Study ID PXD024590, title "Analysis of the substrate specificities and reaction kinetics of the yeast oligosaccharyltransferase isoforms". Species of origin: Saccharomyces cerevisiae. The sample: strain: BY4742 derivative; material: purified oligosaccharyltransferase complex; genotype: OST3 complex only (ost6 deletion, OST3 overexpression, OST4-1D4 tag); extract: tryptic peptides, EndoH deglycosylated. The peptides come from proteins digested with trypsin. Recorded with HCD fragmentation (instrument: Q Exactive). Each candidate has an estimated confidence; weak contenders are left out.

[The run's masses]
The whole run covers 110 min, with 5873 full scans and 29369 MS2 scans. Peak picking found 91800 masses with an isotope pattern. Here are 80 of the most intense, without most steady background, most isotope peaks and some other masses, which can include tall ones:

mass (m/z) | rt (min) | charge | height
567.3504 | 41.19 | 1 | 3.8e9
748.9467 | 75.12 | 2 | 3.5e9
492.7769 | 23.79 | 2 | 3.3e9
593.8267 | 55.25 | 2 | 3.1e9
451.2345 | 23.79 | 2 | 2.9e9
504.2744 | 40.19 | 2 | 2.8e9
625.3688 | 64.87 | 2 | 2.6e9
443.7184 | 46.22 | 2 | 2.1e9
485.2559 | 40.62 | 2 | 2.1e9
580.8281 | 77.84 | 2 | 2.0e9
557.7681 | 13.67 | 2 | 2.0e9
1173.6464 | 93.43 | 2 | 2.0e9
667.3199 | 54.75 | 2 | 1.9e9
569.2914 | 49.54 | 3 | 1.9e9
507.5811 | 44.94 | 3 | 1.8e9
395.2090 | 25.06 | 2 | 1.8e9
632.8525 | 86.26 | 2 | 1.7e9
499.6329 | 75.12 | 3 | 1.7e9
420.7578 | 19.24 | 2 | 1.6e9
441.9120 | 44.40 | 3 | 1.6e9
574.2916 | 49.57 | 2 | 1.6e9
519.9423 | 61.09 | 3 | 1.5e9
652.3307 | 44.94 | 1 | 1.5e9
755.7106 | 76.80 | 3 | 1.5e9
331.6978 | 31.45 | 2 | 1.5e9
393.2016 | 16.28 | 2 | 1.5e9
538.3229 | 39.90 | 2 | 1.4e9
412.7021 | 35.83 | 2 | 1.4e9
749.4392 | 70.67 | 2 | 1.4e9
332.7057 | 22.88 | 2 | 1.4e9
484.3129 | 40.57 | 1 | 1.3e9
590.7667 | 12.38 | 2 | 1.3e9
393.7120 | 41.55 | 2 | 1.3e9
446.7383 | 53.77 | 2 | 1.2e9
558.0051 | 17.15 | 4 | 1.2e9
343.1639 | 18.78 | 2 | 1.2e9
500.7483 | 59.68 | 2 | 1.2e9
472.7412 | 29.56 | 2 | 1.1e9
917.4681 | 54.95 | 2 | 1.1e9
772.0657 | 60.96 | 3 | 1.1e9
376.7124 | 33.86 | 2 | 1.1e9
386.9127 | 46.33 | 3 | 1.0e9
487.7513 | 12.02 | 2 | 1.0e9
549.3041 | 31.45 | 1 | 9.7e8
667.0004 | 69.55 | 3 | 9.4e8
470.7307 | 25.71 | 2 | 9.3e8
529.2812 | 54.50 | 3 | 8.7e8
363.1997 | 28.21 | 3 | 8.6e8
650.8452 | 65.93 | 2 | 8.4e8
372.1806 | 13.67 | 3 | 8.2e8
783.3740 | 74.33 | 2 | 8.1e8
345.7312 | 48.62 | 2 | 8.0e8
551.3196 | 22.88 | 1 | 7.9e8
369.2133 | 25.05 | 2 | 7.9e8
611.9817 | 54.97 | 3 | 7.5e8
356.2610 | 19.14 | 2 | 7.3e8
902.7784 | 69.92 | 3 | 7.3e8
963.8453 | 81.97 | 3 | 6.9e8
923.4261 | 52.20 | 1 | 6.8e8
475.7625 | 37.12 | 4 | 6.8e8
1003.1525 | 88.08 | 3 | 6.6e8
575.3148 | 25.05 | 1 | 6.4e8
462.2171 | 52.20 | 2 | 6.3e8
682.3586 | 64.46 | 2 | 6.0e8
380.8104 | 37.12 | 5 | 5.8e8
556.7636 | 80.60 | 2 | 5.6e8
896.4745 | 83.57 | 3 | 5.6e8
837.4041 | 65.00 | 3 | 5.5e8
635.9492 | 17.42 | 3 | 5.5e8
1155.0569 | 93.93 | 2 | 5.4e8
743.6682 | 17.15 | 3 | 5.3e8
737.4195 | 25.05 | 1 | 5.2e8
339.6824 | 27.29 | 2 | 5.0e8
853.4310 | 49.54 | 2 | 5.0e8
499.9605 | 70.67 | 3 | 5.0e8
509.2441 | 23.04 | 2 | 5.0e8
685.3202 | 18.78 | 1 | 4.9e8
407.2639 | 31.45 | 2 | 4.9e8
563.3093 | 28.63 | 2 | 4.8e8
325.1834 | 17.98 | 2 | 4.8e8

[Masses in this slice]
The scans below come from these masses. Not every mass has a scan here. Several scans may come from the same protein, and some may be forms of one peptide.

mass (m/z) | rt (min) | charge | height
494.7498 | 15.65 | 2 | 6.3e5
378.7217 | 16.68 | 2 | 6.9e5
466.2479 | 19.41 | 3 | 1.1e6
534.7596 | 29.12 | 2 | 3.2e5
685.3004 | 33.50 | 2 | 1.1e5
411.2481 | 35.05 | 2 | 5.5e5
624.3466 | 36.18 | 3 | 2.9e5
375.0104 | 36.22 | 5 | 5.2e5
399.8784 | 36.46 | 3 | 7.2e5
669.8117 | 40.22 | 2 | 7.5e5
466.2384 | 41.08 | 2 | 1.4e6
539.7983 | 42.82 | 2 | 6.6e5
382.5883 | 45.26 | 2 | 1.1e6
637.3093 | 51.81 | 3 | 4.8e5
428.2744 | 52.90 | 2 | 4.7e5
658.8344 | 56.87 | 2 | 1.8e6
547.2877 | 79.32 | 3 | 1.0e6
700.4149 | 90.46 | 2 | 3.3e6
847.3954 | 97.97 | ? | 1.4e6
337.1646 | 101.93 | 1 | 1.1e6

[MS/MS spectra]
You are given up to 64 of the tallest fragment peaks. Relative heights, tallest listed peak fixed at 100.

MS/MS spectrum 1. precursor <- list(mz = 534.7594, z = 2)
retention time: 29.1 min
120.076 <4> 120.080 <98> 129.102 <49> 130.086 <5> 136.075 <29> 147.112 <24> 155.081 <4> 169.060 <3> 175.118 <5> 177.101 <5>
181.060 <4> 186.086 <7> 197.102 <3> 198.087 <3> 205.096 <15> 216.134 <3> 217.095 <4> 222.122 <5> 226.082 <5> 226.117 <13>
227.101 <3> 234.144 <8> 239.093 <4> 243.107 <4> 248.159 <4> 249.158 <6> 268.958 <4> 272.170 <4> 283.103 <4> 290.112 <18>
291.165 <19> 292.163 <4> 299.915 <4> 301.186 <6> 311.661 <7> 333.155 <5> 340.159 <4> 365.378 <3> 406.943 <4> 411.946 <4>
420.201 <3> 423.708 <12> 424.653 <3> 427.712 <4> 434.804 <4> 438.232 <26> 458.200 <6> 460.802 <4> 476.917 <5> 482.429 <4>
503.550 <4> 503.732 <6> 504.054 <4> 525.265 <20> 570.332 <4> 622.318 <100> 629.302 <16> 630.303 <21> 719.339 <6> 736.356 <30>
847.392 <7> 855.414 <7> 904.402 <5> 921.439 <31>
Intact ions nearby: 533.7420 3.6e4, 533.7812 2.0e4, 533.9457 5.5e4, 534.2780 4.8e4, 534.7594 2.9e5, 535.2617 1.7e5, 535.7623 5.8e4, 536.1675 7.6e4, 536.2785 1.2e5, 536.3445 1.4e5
Sequence: FGQNPSFGSK
Confidence in the match: 99%
Peak annotations: 147.112 y1 | 234.144 y2 | 291.165 y3 | 438.232 y4 | 525.265 y5 | 622.318 y6 | 311.661 y6++ | 736.356 y7 | 921.439 y9 | 205.096 b2 | 333.155 b3 | 129.102 y1-H2O | 130.086 y1-NH3 | 216.134 y2-H2O | 719.339 y7-NH3 | 847.392 y8-NH3 | 423.708 y8-H2O++ | 177.101 a2 | 186.086 int(GQ) | 243.107 int(QN) | 340.159 int(QNP) | 120.080 imm F

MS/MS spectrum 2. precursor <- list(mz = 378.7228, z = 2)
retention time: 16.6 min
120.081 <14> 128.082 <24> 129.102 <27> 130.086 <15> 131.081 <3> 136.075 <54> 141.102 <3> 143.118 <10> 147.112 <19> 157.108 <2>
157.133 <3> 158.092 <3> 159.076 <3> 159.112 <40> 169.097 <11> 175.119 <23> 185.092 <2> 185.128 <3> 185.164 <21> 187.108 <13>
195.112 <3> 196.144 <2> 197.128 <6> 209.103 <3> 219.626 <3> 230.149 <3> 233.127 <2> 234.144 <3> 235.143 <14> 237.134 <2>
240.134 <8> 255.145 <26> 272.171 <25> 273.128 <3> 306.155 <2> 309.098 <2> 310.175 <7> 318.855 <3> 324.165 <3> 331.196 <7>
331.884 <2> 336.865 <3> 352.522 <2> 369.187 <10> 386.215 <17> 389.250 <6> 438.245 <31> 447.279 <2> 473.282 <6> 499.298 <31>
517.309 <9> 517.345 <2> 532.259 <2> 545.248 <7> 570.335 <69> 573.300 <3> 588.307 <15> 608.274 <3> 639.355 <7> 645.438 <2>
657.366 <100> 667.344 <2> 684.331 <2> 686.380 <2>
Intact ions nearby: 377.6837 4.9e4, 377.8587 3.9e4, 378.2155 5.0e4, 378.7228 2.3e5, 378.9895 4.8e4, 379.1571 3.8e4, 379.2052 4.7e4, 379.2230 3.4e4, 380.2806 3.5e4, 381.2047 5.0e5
Sequence: VSALNPR
Confidence in the match: 99%
Peak annotations: 175.119 y1 | 272.171 y2 | 386.215 y3 | 499.298 y4 | 570.335 y5 | 657.366 y6 | 187.108 b2 | 157.108 y1-H2O | 158.092 y1-NH3 | 255.145 y2-NH3 | 369.187 y3-NH3 | 639.355 y6-H2O | 169.097 b2-H2O | 240.134 b3-H2O | 159.112 a2 | 230.149 a3 | 131.081 int(SA-CO) | 157.133 int(AL-CO) | 159.076 int(SA) | 185.128 int(AL)

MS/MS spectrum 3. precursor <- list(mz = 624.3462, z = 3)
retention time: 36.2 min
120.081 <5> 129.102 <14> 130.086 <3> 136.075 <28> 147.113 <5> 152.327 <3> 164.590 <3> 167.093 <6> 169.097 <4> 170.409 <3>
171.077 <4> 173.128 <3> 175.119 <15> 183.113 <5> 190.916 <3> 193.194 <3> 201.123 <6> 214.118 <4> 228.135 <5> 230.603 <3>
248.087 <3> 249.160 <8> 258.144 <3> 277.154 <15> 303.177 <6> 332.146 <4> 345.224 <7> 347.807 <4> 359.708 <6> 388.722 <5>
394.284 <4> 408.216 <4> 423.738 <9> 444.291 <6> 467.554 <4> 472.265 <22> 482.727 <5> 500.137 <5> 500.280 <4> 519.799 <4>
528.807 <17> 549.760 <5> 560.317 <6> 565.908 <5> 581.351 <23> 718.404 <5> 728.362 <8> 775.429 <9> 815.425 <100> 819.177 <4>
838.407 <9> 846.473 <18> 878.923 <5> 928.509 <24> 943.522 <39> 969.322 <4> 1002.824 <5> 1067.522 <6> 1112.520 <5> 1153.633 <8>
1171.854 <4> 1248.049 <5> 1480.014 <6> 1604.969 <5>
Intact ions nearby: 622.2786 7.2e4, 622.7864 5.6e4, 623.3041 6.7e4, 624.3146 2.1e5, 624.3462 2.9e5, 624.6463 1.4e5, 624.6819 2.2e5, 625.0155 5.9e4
Sequence: TRLESLDIPAGHHVAVR
Confidence in the match: 99%
Peak annotations: 175.119 y1 | 345.224 y3 | 444.291 y4 | 581.351 y5 | 718.404 y6 | 359.708 y6++ | 775.429 y7 | 846.473 y8 | 423.738 y8++ | 943.522 y9 | 472.265 y9++ | 528.807 y10++ | 500.280 b4 | 815.425 b7 | 408.216 b7++ | 928.509 b8 | 169.097 int(PA) | 173.128 int(SL-CO) | 183.113 int(SL-H2O) | 201.123 int(SL) | 332.146 int(GHH)

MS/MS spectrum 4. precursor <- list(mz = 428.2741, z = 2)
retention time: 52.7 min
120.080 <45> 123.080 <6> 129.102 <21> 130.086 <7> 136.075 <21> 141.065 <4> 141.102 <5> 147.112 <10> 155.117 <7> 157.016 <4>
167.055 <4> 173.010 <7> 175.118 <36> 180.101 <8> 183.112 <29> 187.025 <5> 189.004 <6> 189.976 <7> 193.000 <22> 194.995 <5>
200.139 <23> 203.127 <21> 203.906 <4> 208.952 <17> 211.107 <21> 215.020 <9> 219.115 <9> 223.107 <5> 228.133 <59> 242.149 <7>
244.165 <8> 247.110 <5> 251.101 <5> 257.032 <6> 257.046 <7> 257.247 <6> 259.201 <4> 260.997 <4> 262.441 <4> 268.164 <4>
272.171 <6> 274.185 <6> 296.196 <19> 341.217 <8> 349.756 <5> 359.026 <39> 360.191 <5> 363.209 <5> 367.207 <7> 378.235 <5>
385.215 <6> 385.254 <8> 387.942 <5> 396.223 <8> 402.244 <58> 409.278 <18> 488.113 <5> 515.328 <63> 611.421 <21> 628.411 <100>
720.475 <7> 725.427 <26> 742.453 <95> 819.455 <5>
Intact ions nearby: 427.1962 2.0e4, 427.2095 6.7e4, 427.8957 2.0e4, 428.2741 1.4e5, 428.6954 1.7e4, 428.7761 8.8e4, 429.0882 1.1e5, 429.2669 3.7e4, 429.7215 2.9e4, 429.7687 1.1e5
Sequence: INLLQVR
Confidence in the match: 99%
Peak annotations: 175.118 y1 | 274.185 y2 | 402.244 y3 | 515.328 y4 | 628.411 y5 | 742.453 y6 | 228.133 b2 | 341.217 b3 | 385.215 y3-NH3 | 725.427 y6-NH3 | 211.107 b2-NH3 | 200.139 a2 | 242.149 int(LQ)

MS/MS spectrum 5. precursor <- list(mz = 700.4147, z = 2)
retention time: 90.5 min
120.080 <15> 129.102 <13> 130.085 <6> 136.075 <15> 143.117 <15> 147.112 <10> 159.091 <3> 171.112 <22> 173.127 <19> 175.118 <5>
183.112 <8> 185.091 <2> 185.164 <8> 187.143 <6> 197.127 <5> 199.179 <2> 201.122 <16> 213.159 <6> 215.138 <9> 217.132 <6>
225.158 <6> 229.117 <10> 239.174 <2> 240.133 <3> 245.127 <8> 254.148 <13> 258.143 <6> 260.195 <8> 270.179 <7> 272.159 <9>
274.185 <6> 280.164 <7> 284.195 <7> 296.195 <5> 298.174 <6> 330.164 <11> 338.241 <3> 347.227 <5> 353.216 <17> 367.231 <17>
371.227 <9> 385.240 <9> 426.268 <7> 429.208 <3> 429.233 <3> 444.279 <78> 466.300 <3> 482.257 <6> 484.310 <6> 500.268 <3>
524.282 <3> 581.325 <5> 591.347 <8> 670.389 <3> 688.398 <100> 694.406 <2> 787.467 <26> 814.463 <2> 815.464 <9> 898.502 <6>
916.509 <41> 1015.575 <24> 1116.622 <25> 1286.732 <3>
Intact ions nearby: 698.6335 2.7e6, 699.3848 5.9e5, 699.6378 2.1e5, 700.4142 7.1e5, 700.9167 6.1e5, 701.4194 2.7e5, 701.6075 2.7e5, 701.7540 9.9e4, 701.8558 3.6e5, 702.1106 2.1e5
Sequence: LGITVEVPFPSLK
Confidence in the match: 99%
Peak annotations: 147.112 y1 | 260.195 y2 | 347.227 y3 | 444.279 y4 | 591.347 y5 | 688.398 y6 | 787.467 y7 | 916.509 y8 | 1015.575 y9 | 1116.622 y10 | 1286.732 y12 | 171.112 b2 | 284.195 b3 | 385.240 b4 | 484.310 b5 | 129.102 y1-H2O | 130.085 y1-NH3 | 426.268 y4-H2O | 670.389 y6-H2O | 898.502 y8-H2O | 367.231 b4-H2O | 466.300 b5-H2O | 694.406 b7-H2O | 143.117 a2 | 173.127 int(TV-CO) | 183.112 int(TV-H2O) | 185.091 int(PS) | 187.143 int(IT-CO) | 197.127 int(VP) | 201.122 int(TV) | 215.138 int(IT) | 217.132 int(PF-CO) | 229.117 int(VE) | 245.127 int(PF) | 254.148 int(GIT-H2O) | 272.159 int(GIT) | 280.164 int(PSL-H2O) | 298.174 int(PSL) | 330.164 int(TVE) | 371.227 int(GITV) | 429.208 int(PFPS) | 429.233 int(TVEV) | 120.080 imm F

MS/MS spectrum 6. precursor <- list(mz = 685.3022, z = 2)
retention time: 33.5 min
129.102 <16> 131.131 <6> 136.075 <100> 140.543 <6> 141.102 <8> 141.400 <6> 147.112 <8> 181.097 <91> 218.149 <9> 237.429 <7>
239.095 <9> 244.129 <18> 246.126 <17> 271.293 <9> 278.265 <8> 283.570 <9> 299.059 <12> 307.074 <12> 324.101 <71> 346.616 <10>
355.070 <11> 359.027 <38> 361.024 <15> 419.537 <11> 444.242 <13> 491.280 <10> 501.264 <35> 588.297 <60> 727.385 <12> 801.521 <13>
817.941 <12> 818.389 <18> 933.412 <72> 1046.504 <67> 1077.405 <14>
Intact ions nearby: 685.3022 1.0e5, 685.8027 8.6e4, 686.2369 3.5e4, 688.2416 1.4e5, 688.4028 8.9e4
Sequence: YC[Carbamidomethyl]LDTESGPEAK
Confidence in the match: 99%
Peak annotations: 147.112 y1 | 218.149 y2 | 444.242 y4 | 501.264 y5 | 588.297 y6 | 818.389 y8 | 933.412 y9 | 1046.504 y10 | 324.101 b2 | 129.102 y1-H2O | 136.075 imm Y

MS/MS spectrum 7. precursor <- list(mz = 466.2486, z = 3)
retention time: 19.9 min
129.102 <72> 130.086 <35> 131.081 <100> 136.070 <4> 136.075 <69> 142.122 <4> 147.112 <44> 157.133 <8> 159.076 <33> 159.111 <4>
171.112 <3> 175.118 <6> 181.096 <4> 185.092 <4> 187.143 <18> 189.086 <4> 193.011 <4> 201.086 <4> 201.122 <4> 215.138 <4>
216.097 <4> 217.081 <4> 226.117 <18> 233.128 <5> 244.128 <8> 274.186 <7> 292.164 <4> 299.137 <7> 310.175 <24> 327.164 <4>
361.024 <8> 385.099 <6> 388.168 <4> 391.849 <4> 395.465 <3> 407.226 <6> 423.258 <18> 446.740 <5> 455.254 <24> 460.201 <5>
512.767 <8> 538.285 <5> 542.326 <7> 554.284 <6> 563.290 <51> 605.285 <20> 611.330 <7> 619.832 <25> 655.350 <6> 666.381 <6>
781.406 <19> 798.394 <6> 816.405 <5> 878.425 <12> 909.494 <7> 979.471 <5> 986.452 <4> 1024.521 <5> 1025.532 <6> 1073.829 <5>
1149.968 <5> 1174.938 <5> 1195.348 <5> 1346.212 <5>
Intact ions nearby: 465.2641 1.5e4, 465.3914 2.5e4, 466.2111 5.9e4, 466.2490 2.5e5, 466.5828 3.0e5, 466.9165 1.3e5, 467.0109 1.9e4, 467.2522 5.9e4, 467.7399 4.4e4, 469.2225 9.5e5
Sequence: SAITDKDKDLYK
Confidence in the match: 99%
Peak annotations: 147.112 y1 | 310.175 y2 | 423.258 y3 | 538.285 y4 | 666.381 y5 | 781.406 y6 | 909.494 y7 | 455.254 y7++ | 1024.521 y8 | 512.767 y8++ | 563.290 y9++ | 619.832 y10++ | 655.350 y11++ | 159.076 b2 | 129.102 y1-H2O | 130.086 y1-NH3 | 292.164 y2-H2O | 446.740 y7-NH3++ | 554.284 y9-H2O++ | 131.081 a2 | 187.143 int(IT-CO) | 189.086 int(TD-CO) | 215.138 int(IT) | 217.081 int(TD) | 244.128 int(DK) | 460.201 int(TDKD) | 136.075 imm Y | 1025.532 y8 13C

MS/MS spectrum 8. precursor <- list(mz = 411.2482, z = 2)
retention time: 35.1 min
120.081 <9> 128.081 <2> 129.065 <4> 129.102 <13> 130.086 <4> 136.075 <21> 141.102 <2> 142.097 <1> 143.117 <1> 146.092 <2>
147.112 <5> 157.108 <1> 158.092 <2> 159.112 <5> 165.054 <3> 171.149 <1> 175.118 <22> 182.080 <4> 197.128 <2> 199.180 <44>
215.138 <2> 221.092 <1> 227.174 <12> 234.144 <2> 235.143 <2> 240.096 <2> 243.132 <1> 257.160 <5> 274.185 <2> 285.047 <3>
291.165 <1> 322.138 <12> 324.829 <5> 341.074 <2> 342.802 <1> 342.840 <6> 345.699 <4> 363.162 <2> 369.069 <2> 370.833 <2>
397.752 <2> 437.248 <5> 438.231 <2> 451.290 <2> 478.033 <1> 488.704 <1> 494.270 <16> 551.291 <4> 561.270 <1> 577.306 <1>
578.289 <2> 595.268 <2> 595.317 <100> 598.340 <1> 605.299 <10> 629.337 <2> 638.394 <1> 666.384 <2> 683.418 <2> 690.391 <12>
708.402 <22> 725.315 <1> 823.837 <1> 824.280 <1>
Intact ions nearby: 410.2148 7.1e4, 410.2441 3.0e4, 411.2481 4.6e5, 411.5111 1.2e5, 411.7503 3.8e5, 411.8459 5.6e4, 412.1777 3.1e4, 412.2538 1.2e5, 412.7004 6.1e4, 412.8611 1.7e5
Sequence: ILTGYVR
Confidence in the match: 99%
Peak annotations: 175.118 y1 | 274.185 y2 | 437.248 y3 | 494.270 y4 | 595.317 y5 | 708.402 y6 | 227.174 b2 | 157.108 y1-H2O | 158.092 y1-NH3 | 257.160 y2-NH3 | 577.306 y5-H2O | 578.289 y5-NH3 | 690.391 y6-H2O | 345.699 y6-H2O++ | 199.180 a2 | 197.128 int(LT-H2O) | 215.138 int(LT) | 221.092 int(GY) | 322.138 int(TGY) | 136.075 imm Y

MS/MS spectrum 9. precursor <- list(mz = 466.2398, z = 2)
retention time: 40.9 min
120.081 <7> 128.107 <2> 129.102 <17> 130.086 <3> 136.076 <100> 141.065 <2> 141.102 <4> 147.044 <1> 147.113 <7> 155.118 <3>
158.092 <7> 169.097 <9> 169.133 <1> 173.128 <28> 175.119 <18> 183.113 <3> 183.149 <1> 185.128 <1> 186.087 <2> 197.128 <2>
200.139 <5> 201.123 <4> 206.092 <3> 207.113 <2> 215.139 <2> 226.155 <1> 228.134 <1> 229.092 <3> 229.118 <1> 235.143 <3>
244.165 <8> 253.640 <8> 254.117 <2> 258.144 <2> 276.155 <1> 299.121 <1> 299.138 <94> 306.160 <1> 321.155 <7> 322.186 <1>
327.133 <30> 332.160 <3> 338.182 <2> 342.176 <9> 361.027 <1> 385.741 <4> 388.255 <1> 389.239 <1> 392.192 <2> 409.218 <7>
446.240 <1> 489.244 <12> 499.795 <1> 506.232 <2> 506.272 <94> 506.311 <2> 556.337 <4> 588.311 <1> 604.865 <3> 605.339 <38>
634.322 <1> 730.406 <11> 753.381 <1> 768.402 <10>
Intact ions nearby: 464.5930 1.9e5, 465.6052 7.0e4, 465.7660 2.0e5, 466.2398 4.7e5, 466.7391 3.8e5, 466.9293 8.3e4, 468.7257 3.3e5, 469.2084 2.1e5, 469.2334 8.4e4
Sequence: YYVPAYR
Confidence in the match: 99%
Peak annotations: 175.119 y1 | 338.182 y2 | 409.218 y3 | 506.272 y4 | 253.640 y4++ | 605.339 y5 | 768.402 y6 | 327.133 b2 | 158.092 y1-NH3 | 321.155 y2-NH3 | 392.192 y3-NH3 | 489.244 y4-NH3 | 588.311 y5-NH3 | 299.138 a2 | 141.102 int(PA-CO) | 169.097 int(PA) | 169.133 int(VP-CO) | 197.128 int(VP) | 332.160 int(PAY) | 136.076 imm Y

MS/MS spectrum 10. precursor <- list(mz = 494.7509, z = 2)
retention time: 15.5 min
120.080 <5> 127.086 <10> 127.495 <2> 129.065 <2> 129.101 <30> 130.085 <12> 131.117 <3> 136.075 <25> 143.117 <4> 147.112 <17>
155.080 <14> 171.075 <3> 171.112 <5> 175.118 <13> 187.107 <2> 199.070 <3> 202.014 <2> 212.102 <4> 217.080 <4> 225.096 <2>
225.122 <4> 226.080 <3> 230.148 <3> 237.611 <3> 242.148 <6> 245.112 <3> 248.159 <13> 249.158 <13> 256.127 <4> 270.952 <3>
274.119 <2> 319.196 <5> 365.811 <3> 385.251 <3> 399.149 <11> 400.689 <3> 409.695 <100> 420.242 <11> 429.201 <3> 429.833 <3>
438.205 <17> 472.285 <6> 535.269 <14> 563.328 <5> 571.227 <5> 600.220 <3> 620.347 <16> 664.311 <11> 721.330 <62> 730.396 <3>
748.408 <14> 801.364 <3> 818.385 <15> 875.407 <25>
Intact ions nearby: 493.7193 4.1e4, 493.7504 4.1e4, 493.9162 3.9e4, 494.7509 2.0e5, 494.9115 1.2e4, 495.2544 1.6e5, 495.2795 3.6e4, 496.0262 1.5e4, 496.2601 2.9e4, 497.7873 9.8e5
Sequence: LGPGEDTATK
Confidence in the match: 99%
Peak annotations: 147.112 y1 | 248.159 y2 | 319.196 y3 | 420.242 y4 | 535.269 y5 | 664.311 y6 | 721.330 y7 | 818.385 y8 | 409.695 y8++ | 875.407 y9 | 438.205 y9++ | 171.112 b2 | 129.101 y1-H2O | 130.085 y1-NH3 | 230.148 y2-H2O | 801.364 y8-NH3 | 400.689 y8-H2O++ | 429.201 y9-H2O++ | 143.117 a2 | 127.086 int(GP-CO) | 155.080 int(GP) | 199.070 int(DT-H2O) | 212.102 int(GPG) | 217.080 int(DT) | 399.149 int(PGED)

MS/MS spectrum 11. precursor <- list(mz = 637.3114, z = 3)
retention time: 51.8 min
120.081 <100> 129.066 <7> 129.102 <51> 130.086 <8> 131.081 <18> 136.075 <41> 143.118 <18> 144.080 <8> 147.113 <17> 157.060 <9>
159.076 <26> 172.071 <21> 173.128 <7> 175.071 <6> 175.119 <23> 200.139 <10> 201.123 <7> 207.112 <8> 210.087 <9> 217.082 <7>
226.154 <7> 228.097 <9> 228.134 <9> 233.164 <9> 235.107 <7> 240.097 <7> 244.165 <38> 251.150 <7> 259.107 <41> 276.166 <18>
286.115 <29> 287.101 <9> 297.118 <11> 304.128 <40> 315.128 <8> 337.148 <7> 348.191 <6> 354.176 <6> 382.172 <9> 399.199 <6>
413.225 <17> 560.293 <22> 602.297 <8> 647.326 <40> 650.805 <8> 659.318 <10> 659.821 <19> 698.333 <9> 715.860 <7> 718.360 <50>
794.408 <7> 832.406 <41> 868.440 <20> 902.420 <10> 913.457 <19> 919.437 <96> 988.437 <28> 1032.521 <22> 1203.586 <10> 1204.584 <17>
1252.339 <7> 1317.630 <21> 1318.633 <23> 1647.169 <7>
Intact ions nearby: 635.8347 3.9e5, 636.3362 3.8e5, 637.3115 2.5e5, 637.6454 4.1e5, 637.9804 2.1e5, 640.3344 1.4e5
Sequence: ASSSFLNGNISNASFHTR
Confidence in the match: 99%
Peak annotations: 175.119 y1 | 276.166 y2 | 413.225 y3 | 560.293 y4 | 647.326 y5 | 718.360 y6 | 832.406 y7 | 919.437 y8 | 1032.521 y9 | 1203.586 y11 | 602.297 y11++ | 1317.630 y12 | 659.318 y12++ | 715.860 y13++ | 159.076 b2 | 650.805 y12-NH3++ | 228.097 b3-H2O | 315.128 b4-H2O | 131.081 a2 | 157.060 int(SS-H2O) | 172.071 int(NG) | 173.128 int(IS-CO) | 175.071 int(SS) | 200.139 int(LN-CO) | 201.123 int(IS) | 207.112 int(SF-CO) | 228.134 int(LN) | 235.107 int(SF) | 286.115 int(NGN) | 348.191 int(SFL) | 399.199 int(LNGN) | 120.081 imm F | 1318.633 y12 13C

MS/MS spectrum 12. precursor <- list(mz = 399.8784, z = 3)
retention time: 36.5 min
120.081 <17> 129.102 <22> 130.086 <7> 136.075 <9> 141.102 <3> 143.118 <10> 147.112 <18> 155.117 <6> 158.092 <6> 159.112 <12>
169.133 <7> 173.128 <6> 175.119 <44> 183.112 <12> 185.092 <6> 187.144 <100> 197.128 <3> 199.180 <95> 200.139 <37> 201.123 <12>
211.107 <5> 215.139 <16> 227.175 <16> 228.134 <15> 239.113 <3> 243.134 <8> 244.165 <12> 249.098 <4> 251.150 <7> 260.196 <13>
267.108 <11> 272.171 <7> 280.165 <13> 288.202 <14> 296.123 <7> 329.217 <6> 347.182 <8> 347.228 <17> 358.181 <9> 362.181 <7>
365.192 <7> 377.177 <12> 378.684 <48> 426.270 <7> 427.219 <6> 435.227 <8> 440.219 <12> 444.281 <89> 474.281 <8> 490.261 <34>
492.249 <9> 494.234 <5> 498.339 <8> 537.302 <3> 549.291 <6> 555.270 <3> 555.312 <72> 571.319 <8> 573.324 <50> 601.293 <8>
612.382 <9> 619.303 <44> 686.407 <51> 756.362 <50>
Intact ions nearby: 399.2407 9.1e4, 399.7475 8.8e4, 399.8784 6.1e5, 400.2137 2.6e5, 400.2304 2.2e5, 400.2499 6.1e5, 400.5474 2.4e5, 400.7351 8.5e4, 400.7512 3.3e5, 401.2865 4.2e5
Sequence: TLNIHELSDR
Confidence in the match: 99%
Peak annotations: 175.119 y1 | 377.177 y3 | 490.261 y4 | 619.303 y5 | 756.362 y6 | 378.684 y6++ | 435.227 y7++ | 492.249 y8++ | 215.139 b2 | 158.092 y1-NH3 | 601.293 y5-H2O | 197.128 b2-H2O | 187.144 a2 | 365.192 int(NIH) | 494.234 int(NIHE)

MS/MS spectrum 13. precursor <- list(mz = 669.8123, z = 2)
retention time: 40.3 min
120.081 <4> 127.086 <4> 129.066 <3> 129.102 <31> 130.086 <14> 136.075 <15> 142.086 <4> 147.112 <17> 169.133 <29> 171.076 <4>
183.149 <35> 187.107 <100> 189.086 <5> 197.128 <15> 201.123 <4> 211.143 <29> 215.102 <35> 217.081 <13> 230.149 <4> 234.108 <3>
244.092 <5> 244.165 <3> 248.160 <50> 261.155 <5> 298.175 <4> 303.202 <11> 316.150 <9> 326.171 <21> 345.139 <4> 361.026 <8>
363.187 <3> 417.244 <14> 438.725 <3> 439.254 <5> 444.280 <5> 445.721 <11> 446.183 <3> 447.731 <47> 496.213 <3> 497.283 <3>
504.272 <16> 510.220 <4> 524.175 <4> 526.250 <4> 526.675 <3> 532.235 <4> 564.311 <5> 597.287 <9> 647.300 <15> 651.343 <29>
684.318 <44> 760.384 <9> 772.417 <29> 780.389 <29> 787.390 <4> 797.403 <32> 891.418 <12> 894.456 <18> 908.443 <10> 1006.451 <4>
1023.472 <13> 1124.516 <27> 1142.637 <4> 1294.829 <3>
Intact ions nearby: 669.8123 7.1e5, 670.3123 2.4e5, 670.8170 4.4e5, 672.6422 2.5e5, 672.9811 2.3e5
Sequence: DVTDQESFNGVK
Confidence in the match: 99%
Peak annotations: 147.112 y1 | 303.202 y3 | 417.244 y4 | 564.311 y5 | 651.343 y6 | 780.389 y7 | 908.443 y8 | 1023.472 y9 | 1124.516 y10 | 215.102 b2 | 316.150 b3 | 129.102 y1-H2O | 130.086 y1-NH3 | 891.418 y8-NH3 | 445.721 y8-H2O++ | 1006.451 y9-NH3 | 187.107 a2 | 345.139 int(TDQ) | 120.081 imm F

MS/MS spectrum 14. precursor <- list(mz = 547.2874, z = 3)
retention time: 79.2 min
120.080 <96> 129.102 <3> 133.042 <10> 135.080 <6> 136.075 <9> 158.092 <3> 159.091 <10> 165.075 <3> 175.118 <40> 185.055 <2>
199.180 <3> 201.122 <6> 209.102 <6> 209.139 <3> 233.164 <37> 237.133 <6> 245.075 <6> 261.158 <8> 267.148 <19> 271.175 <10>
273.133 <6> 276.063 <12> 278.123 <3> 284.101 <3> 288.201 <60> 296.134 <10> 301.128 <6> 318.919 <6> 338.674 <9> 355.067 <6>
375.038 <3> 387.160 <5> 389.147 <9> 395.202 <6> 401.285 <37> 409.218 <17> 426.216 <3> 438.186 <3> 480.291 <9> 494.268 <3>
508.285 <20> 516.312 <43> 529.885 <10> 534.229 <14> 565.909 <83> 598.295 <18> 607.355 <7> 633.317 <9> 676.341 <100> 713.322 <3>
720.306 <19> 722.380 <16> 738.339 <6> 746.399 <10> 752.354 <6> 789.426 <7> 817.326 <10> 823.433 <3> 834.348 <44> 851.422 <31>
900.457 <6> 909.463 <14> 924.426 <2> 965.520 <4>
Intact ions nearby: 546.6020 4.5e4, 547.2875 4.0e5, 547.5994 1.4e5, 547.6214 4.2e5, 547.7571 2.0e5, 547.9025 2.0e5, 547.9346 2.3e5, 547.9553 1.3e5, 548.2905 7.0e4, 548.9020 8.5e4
Sequence: LSAHVVDEIC[Carbamidomethyl]DILR
Confidence in the match: 99%
Peak annotations: 175.118 y1 | 288.201 y2 | 401.285 y3 | 516.312 y4 | 676.341 y5 | 338.674 y5++ | 789.426 y6 | 201.122 b2 | 409.218 b4 | 508.285 b5 | 607.355 b6 | 722.380 b7 | 851.422 b8 | 426.216 b8++ | 158.092 y1-NH3 | 271.175 y2-NH3 | 900.457 y7-H2O | 480.291 a5 | 823.433 a8 | 209.102 int(AH) | 209.139 int(HV-CO) | 237.133 int(HV) | 245.075 int(DE) | 276.063 int(C[Carbamidomethyl]D) | 278.123 int(SAH-H2O) | 296.134 int(SAH) | 389.147 int(IC[Carbamidomethyl]D) | 395.202 int(SAHV) | 133.042 imm C(cam)

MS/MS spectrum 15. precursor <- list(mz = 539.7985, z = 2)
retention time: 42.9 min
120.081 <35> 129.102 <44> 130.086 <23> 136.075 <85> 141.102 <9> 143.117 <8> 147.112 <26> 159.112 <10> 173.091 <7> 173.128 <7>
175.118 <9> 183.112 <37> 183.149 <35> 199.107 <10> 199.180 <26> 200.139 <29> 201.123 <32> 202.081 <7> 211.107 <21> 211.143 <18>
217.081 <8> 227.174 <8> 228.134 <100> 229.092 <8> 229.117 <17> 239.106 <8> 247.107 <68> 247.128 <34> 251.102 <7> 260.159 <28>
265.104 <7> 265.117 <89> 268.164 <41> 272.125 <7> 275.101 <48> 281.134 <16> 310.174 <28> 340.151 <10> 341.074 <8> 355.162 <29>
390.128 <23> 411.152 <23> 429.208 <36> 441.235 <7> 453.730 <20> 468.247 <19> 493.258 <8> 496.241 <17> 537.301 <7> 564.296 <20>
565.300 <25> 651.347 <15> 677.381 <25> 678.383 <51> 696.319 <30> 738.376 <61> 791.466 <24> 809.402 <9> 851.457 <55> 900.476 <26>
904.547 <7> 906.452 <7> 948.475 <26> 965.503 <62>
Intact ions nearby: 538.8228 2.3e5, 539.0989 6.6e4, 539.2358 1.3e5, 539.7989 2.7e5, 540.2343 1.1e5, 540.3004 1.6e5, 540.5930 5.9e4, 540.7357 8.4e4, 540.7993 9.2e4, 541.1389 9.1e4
Sequence: INLSNNIYK
Confidence in the match: 99%
Peak annotations: 147.112 y1 | 310.174 y2 | 537.301 y4 | 651.347 y5 | 738.376 y6 | 851.457 y7 | 965.503 y8 | 228.134 b2 | 129.102 y1-H2O | 130.086 y1-NH3 | 948.475 y8-NH3 | 211.107 b2-NH3 | 200.139 a2 | 429.208 int(NLSN) | 136.075 imm Y

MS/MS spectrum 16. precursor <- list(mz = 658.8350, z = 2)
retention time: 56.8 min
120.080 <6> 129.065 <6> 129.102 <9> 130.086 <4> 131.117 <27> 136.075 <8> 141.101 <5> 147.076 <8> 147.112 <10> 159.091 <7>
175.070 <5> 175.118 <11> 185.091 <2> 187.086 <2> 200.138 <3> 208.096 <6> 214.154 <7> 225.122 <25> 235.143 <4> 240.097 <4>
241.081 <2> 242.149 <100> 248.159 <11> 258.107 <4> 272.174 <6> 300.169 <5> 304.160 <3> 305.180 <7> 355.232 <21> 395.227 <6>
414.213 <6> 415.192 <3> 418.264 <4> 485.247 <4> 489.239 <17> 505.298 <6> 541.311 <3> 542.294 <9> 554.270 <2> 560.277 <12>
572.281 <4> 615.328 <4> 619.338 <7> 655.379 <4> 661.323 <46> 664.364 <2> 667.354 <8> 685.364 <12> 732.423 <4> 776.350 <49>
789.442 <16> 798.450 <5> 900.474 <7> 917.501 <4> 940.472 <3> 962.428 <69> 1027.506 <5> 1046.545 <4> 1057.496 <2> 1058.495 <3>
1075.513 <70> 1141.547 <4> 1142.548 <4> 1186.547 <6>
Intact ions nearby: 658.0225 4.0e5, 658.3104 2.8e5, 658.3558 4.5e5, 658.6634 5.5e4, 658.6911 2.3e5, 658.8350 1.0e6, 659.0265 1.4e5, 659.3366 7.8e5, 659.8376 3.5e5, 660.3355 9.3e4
Sequence: LQIWDTAGQER
Confidence in the match: 65%
Competing matches: LQLWDTAGQER (confidence 30%)
Leucine and isoleucine cannot be told apart here.
Peak annotations (top candidate): 175.118 y1 | 304.160 y2 | 489.239 y4 | 560.277 y5 | 661.323 y6 | 776.350 y7 | 962.428 y8 | 1075.513 y9 | 242.149 b2 | 355.232 b3 | 541.311 b4 | 1142.548 b10 | 415.192 y3-NH3 | 1057.496 y9-H2O | 1058.495 y9-NH3 | 1186.547 y10-NH3 | 225.122 b2-NH3 | 214.154 a2 | 129.065 int(AG) | 240.097 int(QE-H2O) | 258.107 int(QE) | 272.174 int(IW-CO) | 300.169 int(IW) | 159.091 imm W

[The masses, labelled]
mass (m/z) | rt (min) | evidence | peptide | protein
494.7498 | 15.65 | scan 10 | LGPGEDTATK | DPL1
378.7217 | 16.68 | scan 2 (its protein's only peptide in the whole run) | VSALNPR | ERG24 (rests on one peptide)
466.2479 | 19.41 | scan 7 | SAITDKDKDLYK | SKG1
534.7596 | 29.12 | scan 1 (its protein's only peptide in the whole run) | FGQNPSFGSK | DFG16 (rests on one peptide)
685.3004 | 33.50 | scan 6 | YC[Carbamidomethyl]LDTESGPEAK | ERG25
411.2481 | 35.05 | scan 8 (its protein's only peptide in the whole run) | ILTGYVR | IZH1 (rests on one peptide)
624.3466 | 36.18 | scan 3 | TRLESLDIPAGHHVAVR | PGA3
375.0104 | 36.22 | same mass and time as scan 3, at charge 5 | TRLESLDIPAGHHVAVR | PGA3
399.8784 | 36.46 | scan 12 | TLNIHELSDR | DPL1
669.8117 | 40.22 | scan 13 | DVTDQESFNGVK | YPT1
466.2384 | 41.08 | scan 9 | YYVPAYR | SKG1
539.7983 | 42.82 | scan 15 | INLSNNIYK | CWH41
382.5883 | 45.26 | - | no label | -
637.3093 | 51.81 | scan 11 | ASSSFLNGNISNASFHTR | SKG1
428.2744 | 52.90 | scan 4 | INLLQVR | SKG1
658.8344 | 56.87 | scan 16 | LQIWDTAGQER (I or L uncertain) | YPT1 (or a close relative)
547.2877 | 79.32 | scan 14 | LSAHVVDEIC[Carbamidomethyl]DILR | DPL1
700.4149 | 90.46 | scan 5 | LGITVEVPFPSLK | ERG25
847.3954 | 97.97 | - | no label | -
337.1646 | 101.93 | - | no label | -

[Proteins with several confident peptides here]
- Scans 4, 7, 9 and 11: 4 peptides of Suppressor of lethality of KEX2 GAS1 double null mutant protein 1 (SKG1, P36169). These scans cover residues 115-121, 124-130, 237-254 and 304-315 of its 355 residues.
- Scans 5 and 6: 2 peptides of C-4 methylsterol oxidase ERG25 (ERG25, P53045). These scans cover residues 127-139 and 278-289 of its 309 residues.
- Scans 10, 12 and 14: 3 peptides of Sphingosine-1-phosphate lyase (DPL1, Q05567). These scans cover residues 485-494, 518-531 and 580-589 of its 589 residues.
- Scans 13 and 16: 2 peptides of GTP-binding protein YPT1 (YPT1, P01123). These scans cover residues 59-69 and 89-100 of its 206 residues. 1 of the peptides could also come from a close relative.